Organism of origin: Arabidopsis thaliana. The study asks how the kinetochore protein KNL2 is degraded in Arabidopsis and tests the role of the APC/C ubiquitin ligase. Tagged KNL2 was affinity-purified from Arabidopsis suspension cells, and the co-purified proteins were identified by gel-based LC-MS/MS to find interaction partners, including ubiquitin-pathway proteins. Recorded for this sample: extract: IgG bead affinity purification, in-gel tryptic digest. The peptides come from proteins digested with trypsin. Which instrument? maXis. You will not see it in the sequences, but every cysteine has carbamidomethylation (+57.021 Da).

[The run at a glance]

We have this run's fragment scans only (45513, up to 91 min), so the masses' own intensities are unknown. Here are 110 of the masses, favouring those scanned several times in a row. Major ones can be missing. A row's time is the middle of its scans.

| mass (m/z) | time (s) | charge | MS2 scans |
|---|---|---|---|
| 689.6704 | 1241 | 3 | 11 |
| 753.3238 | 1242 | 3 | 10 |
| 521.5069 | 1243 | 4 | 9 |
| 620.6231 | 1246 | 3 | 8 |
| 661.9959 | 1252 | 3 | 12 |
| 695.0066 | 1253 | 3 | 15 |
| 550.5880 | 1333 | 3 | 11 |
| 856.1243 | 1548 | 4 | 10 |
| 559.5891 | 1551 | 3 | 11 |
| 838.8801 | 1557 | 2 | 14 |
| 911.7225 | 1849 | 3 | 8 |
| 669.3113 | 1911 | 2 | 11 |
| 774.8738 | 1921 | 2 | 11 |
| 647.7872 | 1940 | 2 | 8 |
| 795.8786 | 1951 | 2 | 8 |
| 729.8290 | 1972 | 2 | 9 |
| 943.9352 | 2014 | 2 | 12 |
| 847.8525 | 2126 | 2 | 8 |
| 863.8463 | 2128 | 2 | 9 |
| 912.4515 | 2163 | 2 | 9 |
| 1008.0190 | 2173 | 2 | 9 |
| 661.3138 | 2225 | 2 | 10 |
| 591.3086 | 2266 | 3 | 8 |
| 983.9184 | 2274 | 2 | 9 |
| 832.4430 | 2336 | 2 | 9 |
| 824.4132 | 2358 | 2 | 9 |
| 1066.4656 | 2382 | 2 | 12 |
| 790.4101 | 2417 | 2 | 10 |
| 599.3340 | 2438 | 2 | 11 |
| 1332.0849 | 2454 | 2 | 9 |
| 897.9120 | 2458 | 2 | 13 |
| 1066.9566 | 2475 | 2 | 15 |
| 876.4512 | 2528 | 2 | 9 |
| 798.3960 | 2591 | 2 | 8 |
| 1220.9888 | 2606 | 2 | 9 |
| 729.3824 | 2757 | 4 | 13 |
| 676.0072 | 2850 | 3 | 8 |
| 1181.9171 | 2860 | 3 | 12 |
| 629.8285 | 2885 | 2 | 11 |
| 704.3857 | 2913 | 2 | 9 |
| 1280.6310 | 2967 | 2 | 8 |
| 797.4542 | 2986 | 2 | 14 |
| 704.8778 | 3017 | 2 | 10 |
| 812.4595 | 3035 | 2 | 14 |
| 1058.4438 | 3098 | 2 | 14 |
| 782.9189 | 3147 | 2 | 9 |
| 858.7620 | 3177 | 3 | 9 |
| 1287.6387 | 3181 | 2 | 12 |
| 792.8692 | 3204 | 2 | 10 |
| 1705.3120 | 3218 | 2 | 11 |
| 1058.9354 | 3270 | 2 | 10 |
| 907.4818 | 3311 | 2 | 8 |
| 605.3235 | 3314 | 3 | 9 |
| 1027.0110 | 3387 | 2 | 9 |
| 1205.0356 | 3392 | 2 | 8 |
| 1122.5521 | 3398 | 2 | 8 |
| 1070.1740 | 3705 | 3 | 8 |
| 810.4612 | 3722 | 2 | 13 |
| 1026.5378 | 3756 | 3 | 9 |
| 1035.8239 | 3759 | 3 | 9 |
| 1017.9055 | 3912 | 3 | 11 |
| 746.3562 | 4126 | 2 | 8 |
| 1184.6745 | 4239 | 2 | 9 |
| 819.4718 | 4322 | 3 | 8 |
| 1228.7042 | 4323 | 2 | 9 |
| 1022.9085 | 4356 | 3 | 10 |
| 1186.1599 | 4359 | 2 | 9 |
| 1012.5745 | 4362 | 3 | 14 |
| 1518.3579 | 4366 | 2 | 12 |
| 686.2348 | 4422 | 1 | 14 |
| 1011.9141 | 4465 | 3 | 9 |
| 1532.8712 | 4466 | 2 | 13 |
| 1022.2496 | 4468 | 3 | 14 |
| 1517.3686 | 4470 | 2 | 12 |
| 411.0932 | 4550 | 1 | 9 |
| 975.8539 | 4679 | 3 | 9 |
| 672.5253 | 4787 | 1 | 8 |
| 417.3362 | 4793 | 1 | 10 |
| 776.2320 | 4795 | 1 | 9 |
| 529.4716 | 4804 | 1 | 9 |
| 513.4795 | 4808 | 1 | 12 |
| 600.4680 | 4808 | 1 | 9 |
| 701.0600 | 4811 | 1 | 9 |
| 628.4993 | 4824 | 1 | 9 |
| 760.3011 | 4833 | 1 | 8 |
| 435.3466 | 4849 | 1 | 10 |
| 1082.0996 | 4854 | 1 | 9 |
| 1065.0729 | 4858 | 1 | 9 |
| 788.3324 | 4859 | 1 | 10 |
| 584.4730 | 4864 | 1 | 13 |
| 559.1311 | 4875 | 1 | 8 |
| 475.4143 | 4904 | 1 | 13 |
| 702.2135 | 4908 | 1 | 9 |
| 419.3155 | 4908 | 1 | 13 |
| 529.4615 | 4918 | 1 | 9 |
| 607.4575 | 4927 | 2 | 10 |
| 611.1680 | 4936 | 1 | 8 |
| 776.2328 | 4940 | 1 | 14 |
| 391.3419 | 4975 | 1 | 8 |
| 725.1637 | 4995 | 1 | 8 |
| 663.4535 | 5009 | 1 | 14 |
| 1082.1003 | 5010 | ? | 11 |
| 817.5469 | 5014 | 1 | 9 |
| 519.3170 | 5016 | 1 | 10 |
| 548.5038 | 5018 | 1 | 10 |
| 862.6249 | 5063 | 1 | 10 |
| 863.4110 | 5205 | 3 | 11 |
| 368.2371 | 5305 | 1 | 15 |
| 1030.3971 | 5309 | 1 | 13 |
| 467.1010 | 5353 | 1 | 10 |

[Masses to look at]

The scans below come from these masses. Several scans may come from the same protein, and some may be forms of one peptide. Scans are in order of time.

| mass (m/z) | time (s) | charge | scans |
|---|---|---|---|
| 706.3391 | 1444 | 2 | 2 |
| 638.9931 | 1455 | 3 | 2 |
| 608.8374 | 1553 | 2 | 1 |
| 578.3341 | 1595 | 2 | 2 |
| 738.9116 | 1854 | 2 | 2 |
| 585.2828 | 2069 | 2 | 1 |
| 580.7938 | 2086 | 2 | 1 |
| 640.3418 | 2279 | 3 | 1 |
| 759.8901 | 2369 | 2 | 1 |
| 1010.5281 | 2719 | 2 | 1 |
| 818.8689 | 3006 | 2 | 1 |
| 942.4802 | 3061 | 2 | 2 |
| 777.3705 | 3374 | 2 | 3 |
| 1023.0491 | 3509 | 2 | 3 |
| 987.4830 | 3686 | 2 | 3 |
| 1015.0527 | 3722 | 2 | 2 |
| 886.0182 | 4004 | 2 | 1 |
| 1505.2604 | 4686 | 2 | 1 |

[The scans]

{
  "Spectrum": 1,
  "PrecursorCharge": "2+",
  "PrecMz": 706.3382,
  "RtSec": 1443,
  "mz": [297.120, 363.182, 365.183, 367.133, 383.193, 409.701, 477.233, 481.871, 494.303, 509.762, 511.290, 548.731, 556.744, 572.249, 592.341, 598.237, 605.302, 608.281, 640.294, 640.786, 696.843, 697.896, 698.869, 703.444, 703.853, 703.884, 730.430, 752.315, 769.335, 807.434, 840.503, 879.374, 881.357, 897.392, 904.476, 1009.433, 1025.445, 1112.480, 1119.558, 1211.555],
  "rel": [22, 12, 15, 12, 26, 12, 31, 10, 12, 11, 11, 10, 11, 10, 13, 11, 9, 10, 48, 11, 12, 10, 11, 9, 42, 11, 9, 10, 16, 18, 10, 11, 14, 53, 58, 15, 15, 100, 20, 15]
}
Fragment matches: y3 +SEK at 363.182 | y4 +N at 477.233 | y5 +Y at 640.294 | y6 +E at 769.335 | y7 +Q at 897.392 | y8 +Q at 1025.445 | y9 +S at 1112.480 | y9++ at 556.744 | y10 +V at 1211.555 | y6-NH3 at 752.315 | y7-H2O at 879.374 | y11-H2O++ at 640.786
Call: ISVSQQEYNSEK
Confidence: almost certain

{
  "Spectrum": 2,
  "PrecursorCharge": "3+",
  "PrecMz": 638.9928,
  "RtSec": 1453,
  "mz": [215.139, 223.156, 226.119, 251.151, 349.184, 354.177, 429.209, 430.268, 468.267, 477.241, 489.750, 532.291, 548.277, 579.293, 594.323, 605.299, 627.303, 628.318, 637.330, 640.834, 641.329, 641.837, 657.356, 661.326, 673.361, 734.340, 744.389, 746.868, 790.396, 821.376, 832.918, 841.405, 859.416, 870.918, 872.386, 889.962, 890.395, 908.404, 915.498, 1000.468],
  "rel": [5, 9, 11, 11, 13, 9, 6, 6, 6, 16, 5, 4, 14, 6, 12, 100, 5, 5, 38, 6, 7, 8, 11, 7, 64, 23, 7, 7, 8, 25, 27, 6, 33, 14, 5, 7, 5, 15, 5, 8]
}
Fragment matches: y4 at 477.241 | y6 +PV at 673.361 | y8 +NK at 915.498 | y11++ +YNE at 661.326 | y14++ +TLE at 832.918 | b2 +HI at 251.151 | b5 +TLE at 594.323 | b8 +YNE at 1000.468 | a2 at 223.156
Call: HITLEYNENKPVTNSR
Confidence: highly likely

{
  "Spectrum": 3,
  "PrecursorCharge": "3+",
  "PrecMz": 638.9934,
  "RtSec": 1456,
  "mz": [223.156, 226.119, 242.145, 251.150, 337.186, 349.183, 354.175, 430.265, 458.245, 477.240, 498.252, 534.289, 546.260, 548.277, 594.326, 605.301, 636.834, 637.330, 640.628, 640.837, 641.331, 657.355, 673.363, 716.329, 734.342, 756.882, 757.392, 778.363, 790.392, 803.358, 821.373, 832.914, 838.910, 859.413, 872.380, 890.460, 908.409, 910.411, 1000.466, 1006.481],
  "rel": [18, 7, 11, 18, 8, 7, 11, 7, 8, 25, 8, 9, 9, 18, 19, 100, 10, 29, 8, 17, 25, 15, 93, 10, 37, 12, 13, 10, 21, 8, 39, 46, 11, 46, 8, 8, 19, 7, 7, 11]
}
The same precursor as scan 2 and at about the same time. The peaks in common include that scan's b2, b5, b8, y4, y6 and y14++.
Fragment matches: y4 at 477.240 | y6 +PV at 673.363 | y6++ at 337.186 | y14++ at 832.914 | b2 +HI at 251.150 | b5 +TLE at 594.326 | b6 +Y at 757.392 | b8 +NE at 1000.466 | a2 at 223.156
Call: HITLEYNENKPVTNSR
Confidence: highly likely

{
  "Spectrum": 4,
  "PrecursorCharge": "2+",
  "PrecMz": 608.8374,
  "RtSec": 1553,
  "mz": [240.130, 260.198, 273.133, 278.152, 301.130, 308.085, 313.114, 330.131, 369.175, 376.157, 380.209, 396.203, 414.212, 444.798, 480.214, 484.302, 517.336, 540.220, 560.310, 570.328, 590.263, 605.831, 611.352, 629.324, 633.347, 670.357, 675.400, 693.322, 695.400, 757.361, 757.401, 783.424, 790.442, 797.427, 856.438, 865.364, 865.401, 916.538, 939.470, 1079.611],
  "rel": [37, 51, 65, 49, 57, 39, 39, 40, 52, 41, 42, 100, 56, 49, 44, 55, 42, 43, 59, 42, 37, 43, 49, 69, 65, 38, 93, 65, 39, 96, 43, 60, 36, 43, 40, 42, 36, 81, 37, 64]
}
Fragment matches: y2 +IK at 260.198 | y5 +GVT at 517.336 | y7 +SA at 675.400 | y9 +LQ at 916.538 | y10 +Y at 1079.611 | b2 +HY at 301.130 | b3 +L at 414.212 | b7 at 757.361 | b8 +V at 856.438 | b3-H2O at 396.203 | b9-H2O at 939.470 | a2 at 273.133
Call: HYLQSAGVTIK
Confidence: almost certain

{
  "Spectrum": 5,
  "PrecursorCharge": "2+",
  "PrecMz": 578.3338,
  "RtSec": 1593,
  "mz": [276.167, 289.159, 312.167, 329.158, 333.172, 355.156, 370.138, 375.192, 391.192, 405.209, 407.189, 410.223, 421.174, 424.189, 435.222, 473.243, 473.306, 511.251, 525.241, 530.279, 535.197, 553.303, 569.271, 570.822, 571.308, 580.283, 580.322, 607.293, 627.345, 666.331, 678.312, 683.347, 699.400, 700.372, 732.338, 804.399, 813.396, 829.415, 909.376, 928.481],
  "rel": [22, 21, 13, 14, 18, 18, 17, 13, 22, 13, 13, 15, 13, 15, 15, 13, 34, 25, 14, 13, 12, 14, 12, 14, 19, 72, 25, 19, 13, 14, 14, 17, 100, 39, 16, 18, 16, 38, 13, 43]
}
Fragment matches: y4 at 473.306 | y6 +PE at 699.400
Call: TLEIPEPTKK
Confidence: about even

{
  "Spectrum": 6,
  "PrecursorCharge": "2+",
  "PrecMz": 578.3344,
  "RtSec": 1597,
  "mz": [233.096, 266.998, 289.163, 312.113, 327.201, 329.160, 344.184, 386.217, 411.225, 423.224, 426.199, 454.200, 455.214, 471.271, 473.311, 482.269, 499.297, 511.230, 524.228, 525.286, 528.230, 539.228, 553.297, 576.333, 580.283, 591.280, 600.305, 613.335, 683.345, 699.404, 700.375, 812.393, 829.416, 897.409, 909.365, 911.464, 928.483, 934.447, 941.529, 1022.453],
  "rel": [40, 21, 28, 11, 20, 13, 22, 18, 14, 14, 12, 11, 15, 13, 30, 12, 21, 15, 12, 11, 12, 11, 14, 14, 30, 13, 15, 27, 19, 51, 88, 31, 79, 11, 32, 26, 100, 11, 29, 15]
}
Fragment matches: y4 at 473.311 | y6 +PE at 699.404 | y8 +EI at 941.529 | y8++ at 471.271 | b3 +TLE at 344.184
Call: TLEIPEPTKK
Confidence: highly likely

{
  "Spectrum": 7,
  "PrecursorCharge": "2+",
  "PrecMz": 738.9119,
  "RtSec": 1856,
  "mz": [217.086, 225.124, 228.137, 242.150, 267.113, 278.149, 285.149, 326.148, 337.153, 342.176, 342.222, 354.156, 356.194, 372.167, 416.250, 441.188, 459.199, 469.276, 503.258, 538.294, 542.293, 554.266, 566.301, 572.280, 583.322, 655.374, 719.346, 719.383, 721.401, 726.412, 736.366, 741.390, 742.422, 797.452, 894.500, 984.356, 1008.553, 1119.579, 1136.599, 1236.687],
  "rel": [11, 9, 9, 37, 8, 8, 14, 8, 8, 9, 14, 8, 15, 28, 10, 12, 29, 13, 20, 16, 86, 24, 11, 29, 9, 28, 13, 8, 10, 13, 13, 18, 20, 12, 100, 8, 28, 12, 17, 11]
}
Fragment matches: y5 at 542.293 | y6 +L at 655.374 | y7 +A at 726.412 | y8 +A at 797.452 | y9 +P at 894.500 | y10 +N at 1008.553 | y11 +Q at 1136.599 | b2 +LQ at 242.150 | b4 +VQ at 469.276 | b5 +N at 583.322 | y11-NH3 at 1119.579 | b2-NH3 at 225.124 | b5-NH3 at 566.301 | internal-VQN at 342.176 | internal-QVQ at 356.194
Call: LQVQNPAALPSNPK
Confidence: almost certain

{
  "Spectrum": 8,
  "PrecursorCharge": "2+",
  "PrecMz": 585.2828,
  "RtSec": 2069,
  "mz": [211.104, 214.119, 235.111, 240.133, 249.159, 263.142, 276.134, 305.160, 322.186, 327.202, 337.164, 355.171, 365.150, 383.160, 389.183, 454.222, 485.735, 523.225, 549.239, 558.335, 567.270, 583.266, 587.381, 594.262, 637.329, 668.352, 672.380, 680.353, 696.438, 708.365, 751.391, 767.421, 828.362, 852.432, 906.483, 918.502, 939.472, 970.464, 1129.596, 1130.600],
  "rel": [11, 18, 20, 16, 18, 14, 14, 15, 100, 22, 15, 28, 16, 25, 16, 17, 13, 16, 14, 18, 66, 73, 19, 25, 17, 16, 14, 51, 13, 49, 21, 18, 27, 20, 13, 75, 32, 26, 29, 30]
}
Fragment matches: y2 +FR at 322.186 | y5 +GMG at 567.270 | y6 +L at 680.353 | y7 +A at 751.391 | y8 +T at 852.432 | y9 +S at 939.472 | y2-NH3 at 305.160
Call: ETSTALGMGFR
Confidence: almost certain

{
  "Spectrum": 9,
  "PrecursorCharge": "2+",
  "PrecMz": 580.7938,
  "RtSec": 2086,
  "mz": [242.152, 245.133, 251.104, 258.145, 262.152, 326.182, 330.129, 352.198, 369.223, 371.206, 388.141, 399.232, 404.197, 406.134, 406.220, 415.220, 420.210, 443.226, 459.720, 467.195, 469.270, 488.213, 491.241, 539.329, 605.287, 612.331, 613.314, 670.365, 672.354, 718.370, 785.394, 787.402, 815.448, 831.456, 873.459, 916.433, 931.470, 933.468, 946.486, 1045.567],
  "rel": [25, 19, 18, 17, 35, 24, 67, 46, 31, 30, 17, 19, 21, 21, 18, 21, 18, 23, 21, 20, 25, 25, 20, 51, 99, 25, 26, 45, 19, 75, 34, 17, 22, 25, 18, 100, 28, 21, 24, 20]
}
Fragment matches: y2 +SR at 262.152 | y5 +VED at 605.287 | y6 +L at 718.370 | y7 +L at 831.456 | y8 +D at 946.486 | b3 +VDD at 330.129 | y4-H2O at 488.213
Call: VDDLLVEDSR
Confidence: almost certain
Probable co-eluting peptide: LQMDMVAPPR, 2+, precursor 579.29. Ions: y3 at 369.223 | y5 at 539.329 | y6 at 670.365 | y7 at 785.394 | y8 at 916.433

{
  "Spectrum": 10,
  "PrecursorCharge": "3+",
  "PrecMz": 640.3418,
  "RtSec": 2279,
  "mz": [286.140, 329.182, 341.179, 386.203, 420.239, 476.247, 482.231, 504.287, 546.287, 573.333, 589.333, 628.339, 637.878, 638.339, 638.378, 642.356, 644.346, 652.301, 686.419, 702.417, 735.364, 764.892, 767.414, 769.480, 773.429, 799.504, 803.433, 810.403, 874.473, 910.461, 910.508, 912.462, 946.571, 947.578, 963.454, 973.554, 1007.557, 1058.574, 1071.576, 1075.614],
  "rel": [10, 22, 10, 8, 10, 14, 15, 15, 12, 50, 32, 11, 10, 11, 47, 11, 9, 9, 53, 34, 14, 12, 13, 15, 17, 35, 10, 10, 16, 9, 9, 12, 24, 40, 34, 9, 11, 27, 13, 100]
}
Fragment matches: y5 at 589.333 | y6 +I at 702.417 | y7++ +H at 420.239 | y8 +A at 910.508 | y9 +P at 1007.557 | y9++ at 504.287 | y13++ at 767.414 | b4 at 386.203 | b6 +HE at 652.301 | b8 +LF at 912.462
Call: SANLHELFPAHITEALR
Confidence: highly likely

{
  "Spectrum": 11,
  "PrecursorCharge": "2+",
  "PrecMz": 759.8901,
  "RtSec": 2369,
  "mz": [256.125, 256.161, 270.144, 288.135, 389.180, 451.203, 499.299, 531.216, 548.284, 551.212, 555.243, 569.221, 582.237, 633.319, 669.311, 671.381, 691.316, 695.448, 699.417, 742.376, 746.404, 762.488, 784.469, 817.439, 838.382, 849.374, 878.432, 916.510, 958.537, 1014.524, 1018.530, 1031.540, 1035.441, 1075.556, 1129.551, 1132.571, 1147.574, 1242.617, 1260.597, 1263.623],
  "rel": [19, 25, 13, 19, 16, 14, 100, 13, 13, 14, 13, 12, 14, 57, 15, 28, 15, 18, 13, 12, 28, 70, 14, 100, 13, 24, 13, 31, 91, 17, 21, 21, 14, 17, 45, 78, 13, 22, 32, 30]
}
Fragment matches: y4 at 499.299 | y6 +TV at 699.417 | y9 +GDF at 1018.530 | y10 +G at 1075.556 | y11 +G at 1132.571 | y12 +M at 1263.623 | b3 +AAI at 256.161
Call: AAIMGGGDFTVPVQR
Confidence: highly likely

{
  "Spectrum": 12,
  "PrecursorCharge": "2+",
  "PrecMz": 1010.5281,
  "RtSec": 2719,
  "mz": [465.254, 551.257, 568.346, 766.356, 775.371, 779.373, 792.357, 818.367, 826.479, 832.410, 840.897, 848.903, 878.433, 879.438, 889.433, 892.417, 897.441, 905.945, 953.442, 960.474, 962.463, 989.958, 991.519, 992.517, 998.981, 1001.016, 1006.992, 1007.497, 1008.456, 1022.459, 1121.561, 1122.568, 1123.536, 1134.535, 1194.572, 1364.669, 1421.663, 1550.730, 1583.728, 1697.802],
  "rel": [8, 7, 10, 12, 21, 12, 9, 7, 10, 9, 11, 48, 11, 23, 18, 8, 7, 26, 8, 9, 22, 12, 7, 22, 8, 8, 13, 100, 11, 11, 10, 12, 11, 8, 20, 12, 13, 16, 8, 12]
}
Fragment matches: y7 at 832.410 | y8 +G at 889.433 | y9 +A at 960.474 | y10 +Y at 1123.536 | y11 +A at 1194.572 | y13 +GI at 1364.669 | b9 at 826.479
Call: IGAIMGLGIAYAGSQNDQIK
Confidence: highly likely

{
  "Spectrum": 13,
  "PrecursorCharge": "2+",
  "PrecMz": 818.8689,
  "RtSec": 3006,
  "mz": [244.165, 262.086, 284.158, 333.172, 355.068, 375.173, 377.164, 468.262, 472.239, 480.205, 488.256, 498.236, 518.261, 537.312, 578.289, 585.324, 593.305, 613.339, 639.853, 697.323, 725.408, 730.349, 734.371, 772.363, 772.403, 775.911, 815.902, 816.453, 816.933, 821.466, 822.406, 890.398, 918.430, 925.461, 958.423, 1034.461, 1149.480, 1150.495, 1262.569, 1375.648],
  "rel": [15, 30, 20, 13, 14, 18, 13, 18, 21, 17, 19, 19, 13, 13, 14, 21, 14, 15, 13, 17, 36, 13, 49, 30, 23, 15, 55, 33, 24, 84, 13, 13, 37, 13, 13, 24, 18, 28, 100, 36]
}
Fragment matches: y6 at 772.363 | y8 +DF at 1034.461 | y9 +D at 1149.480 | y10 +L at 1262.569 | y11 +I at 1375.648 | b2 +TC at 262.086 | b3 +I at 375.173 | b4 +L at 488.256
Call: TCILDDFSFYEAR
Confidence: highly likely

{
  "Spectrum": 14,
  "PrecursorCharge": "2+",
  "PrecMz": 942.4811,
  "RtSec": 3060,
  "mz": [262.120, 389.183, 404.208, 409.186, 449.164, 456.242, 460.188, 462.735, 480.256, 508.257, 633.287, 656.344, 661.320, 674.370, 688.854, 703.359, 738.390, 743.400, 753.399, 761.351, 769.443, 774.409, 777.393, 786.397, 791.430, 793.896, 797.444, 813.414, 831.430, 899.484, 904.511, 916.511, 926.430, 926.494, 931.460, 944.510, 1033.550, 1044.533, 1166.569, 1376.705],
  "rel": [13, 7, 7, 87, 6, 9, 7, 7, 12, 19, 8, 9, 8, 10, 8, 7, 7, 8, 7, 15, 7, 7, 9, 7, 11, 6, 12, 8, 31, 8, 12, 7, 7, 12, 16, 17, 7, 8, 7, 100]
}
Fragment matches: y10 at 1166.569 | y12 +PI at 1376.705 | y12++ at 688.854 | y13++ +V at 738.390 | b2 +FN at 262.120 | b3 +F at 409.186 | b4 +V at 508.257 | y9-H2O at 1033.550
Call: FNFVPIDELGTYVNQK
Confidence: highly likely

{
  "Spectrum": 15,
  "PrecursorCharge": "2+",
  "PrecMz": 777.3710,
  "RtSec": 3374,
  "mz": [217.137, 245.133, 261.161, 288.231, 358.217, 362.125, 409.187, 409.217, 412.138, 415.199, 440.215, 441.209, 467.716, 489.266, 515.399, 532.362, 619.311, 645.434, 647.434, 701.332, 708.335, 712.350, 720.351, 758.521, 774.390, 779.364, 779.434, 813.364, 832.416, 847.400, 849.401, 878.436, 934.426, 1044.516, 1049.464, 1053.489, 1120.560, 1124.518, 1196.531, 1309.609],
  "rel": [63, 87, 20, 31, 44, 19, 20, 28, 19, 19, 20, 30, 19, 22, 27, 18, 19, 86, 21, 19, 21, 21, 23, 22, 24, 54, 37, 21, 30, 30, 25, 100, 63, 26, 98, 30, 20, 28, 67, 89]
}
Fragment matches: y6 at 847.400 | y7 +S at 934.426 | y7++ at 467.716 | y8 +D at 1049.464 | y9 +F at 1196.531 | y10 +L at 1309.609 | b2 +ML at 245.133 | b3 +L at 358.217 | y6-H2O++ at 415.199 | a2 at 217.137 | internal-FFN at 409.187
Call: MLLFDSFFNEYK
Confidence: highly likely

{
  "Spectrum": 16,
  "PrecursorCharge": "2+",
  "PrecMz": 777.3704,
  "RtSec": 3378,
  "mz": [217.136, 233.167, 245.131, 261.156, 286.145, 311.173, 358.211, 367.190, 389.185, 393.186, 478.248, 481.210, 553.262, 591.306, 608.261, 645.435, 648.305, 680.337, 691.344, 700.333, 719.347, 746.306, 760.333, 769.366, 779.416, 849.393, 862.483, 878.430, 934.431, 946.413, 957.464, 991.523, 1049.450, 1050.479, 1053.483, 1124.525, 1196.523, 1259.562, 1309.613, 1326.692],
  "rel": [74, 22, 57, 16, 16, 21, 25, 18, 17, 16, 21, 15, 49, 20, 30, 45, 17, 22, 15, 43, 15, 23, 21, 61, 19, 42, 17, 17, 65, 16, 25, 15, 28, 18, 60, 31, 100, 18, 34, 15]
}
The same precursor as scan 15 and at about the same time. The peaks in common include that scan's b2, b3, y7, y8, y9 and y10.
Fragment matches: y4 at 553.262 | y5 +F at 700.333 | y7 +SF at 934.431 | y8 +D at 1049.450 | y9 +F at 1196.523 | y10 +L at 1309.613 | b2 +ML at 245.131 | b3 +L at 358.211 | a2 at 217.136
Call: MLLFDSFFNEYK
Confidence: almost certain

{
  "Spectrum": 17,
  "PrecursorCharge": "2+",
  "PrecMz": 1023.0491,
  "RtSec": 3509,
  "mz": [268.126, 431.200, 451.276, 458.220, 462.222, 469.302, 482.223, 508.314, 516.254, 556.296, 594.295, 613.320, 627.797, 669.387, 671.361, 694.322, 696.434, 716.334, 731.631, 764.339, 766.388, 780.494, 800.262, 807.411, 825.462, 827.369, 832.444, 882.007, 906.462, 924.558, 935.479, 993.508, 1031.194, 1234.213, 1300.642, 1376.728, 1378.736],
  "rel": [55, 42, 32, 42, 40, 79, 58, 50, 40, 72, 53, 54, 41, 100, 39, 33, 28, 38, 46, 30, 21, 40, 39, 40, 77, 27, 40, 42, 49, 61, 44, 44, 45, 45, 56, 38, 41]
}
Fragment matches: y7 at 807.411 | y8 +V at 906.462 | y9 +S at 993.508 | y13 at 1376.728 | b5 at 556.296 | b6 +I at 669.387 | b8 +GV at 825.462 | b9 +V at 924.558
Call: DLIDVIGVVQSVSPTM(+15.99)SIR
Confidence: highly likely

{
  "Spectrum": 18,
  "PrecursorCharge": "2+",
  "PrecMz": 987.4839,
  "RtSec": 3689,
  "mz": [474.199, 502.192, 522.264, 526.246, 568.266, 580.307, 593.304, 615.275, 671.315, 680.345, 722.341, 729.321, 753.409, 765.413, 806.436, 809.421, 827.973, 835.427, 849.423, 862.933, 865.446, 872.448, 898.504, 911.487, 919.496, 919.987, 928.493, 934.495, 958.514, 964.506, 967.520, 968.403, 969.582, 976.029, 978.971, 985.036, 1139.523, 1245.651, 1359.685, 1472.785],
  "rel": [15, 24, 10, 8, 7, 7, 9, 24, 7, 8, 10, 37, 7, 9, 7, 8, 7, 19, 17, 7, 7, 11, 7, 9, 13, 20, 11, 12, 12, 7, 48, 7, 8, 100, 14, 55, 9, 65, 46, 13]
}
Fragment matches: y4 at 522.264 | y5 +A at 593.304 | y6 +E at 722.341 | y7 +L at 835.427 | y8 +V at 934.495 | y11 +PDV at 1245.651 | y12 +N at 1359.685 | y12++ at 680.345 | y13 +L at 1472.785 | b4 at 502.192 | b5 +L at 615.275 | b6 +N at 729.321 | b10 at 1139.523 | a4 at 474.199 | precursor-NH3++ at 978.971
Call: AEDWLNPDVVLEAFEAR
Confidence: almost certain

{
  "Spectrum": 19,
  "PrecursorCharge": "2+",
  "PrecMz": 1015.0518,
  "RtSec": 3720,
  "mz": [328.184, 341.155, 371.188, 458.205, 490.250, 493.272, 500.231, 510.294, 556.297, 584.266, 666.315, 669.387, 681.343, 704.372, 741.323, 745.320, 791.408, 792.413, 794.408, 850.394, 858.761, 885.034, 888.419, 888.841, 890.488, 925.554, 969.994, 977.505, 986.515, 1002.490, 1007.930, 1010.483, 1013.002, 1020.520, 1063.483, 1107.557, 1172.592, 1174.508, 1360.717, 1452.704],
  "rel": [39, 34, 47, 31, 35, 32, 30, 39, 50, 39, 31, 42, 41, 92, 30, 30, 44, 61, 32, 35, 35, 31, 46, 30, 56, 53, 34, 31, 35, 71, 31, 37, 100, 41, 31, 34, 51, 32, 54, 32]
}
Relative to scan 17, the neutral mass is about 15.99 Da lighter. Shared peaks include that scan's b5 and b6. Shifted by that mass: that scan's y7 to 791.408, y8 to 890.488, y9 to 977.505, y13 to 1360.717.
Fragment matches: y6 at 704.372 | y7 +S at 791.408 | y8 +V at 890.488 | y9 +S at 977.505 | y13 at 1360.717 | b5 at 556.297 | b6 +I at 669.387 | internal-IDV at 328.184
Call: DLIDVIGVVQSVSPTMSIR
Confidence: highly likely

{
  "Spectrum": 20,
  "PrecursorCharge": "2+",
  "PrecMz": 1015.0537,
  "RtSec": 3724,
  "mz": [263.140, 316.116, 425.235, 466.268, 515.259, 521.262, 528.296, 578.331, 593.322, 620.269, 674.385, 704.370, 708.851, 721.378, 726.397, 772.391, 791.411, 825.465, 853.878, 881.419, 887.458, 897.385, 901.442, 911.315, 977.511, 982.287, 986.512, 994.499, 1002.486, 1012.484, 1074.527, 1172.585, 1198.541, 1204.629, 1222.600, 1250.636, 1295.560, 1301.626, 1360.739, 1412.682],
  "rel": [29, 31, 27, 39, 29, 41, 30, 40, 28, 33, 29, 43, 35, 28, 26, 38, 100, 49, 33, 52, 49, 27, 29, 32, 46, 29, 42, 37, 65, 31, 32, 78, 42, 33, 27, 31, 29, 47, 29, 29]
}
The same precursor as scan 19 and at about the same time. Shared peaks include scan 19's y6, y7, y9 and y13.
Fragment matches: y6 at 704.370 | y7 +S at 791.411 | y9 +SV at 977.511 | y11 +VQ at 1204.629 | y13 +GV at 1360.739 | b7 at 726.397 | b8 +V at 825.465
Call: DLIDVIGVVQSVSPTMSIR
Confidence: highly likely

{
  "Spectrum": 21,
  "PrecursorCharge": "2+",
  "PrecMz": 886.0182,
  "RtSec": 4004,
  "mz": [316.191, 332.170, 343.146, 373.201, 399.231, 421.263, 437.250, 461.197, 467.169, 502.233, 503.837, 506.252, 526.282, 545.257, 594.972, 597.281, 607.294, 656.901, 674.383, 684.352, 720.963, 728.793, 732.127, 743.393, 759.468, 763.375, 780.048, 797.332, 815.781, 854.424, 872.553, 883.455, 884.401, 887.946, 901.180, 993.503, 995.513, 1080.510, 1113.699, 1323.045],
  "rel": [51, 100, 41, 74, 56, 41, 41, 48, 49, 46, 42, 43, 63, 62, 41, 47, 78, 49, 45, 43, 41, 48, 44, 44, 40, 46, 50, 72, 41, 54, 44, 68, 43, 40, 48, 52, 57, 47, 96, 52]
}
Fragment matches: y7 at 759.468 | y8 +L at 872.553 | y10 +QL at 1113.699 | b6 at 545.257
Call: TSAADVLQLLTGSLLLR
Confidence: highly likely

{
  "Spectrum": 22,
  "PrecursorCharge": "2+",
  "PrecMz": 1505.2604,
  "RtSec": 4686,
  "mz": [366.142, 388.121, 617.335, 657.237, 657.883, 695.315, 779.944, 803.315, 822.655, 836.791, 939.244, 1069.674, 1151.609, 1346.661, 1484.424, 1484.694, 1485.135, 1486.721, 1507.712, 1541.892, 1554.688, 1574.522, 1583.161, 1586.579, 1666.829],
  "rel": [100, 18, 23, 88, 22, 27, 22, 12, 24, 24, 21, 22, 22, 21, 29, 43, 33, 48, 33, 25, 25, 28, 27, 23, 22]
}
Fragment matches: none
Call: no confident match

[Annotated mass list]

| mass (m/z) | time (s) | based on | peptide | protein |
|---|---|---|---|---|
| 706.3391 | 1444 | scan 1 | ISVSQQEYNSEK | RPA1B |
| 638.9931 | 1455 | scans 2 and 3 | HITLEYNENKPVTNSR | ECT4 |
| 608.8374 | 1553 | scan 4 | HYLQSAGVTIK | hypothetical protein (A0A7G2F241) |
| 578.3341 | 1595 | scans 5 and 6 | TLEIPEPTKK | ECT4 |
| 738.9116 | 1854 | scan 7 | LQVQNPAALPSNPK | At5g39900 |
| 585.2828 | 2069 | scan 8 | ETSTALGMGFR | At5g39900 |
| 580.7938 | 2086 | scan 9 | VDDLLVEDSR | hypothetical protein (A0A7G2F241) |
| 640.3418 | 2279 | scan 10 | SANLHELFPAHITEALR | hypothetical protein (A0A7G2F241) |
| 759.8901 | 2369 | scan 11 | AAIMGGGDFTVPVQR | hypothetical protein (A0A7G2F241) |
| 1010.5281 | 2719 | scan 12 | IGAIMGLGIAYAGSQNDQIK | RPN1B |
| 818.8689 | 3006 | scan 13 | TCILDDFSFYEAR | ECT4 |
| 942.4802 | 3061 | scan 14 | FNFVPIDELGTYVNQK | RPA1B |
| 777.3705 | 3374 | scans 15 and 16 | MLLFDSFFNEYK | At5g39900 |
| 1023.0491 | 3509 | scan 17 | DLIDVIGVVQSVSPTM(+15.99)SIR | RPA1B |
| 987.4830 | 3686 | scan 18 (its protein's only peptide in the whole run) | AEDWLNPDVVLEAFEAR | ACX1 (rests on one peptide) |
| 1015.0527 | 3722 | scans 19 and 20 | DLIDVIGVVQSVSPTMSIR | RPA1B |
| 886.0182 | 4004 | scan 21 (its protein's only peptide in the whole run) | TSAADVLQLLTGSLLLR | APUM24 (rests on one peptide) |
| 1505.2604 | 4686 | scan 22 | not assigned | - |

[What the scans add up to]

- Scans 1, 14, 17, 19 and 20: 3 peptides of Replication protein A 70 kDa DNA-binding subunit B (RPA1B, Q9SD82). These scans cover residues 275-309 and 561-572 of its 604 residues.
- Scans 2, 3, 6 and 13: 3 peptides of YTH domain-containing protein ECT4 (ECT4, A0A1P8AS03). These scans cover residues 26-35, 519-534 and 558-570 of its 605 residues. Scan 5 may belong here too.
- Scans 4, 9, 10 and 11: 4 peptides of hypothetical protein (AT9943_LOCUS17149, A0A7G2F241). These scans cover residues 661-671, 676-685, 867-881 and 906-922 of its 1039 residues.
- Scans 7, 8, 15 and 16: 3 peptides of Translation factor GUF1 homolog, mitochondrial (At5g39900, Q9FLE4). These scans cover residues 259-270, 394-404 and 447-460 of its 663 residues.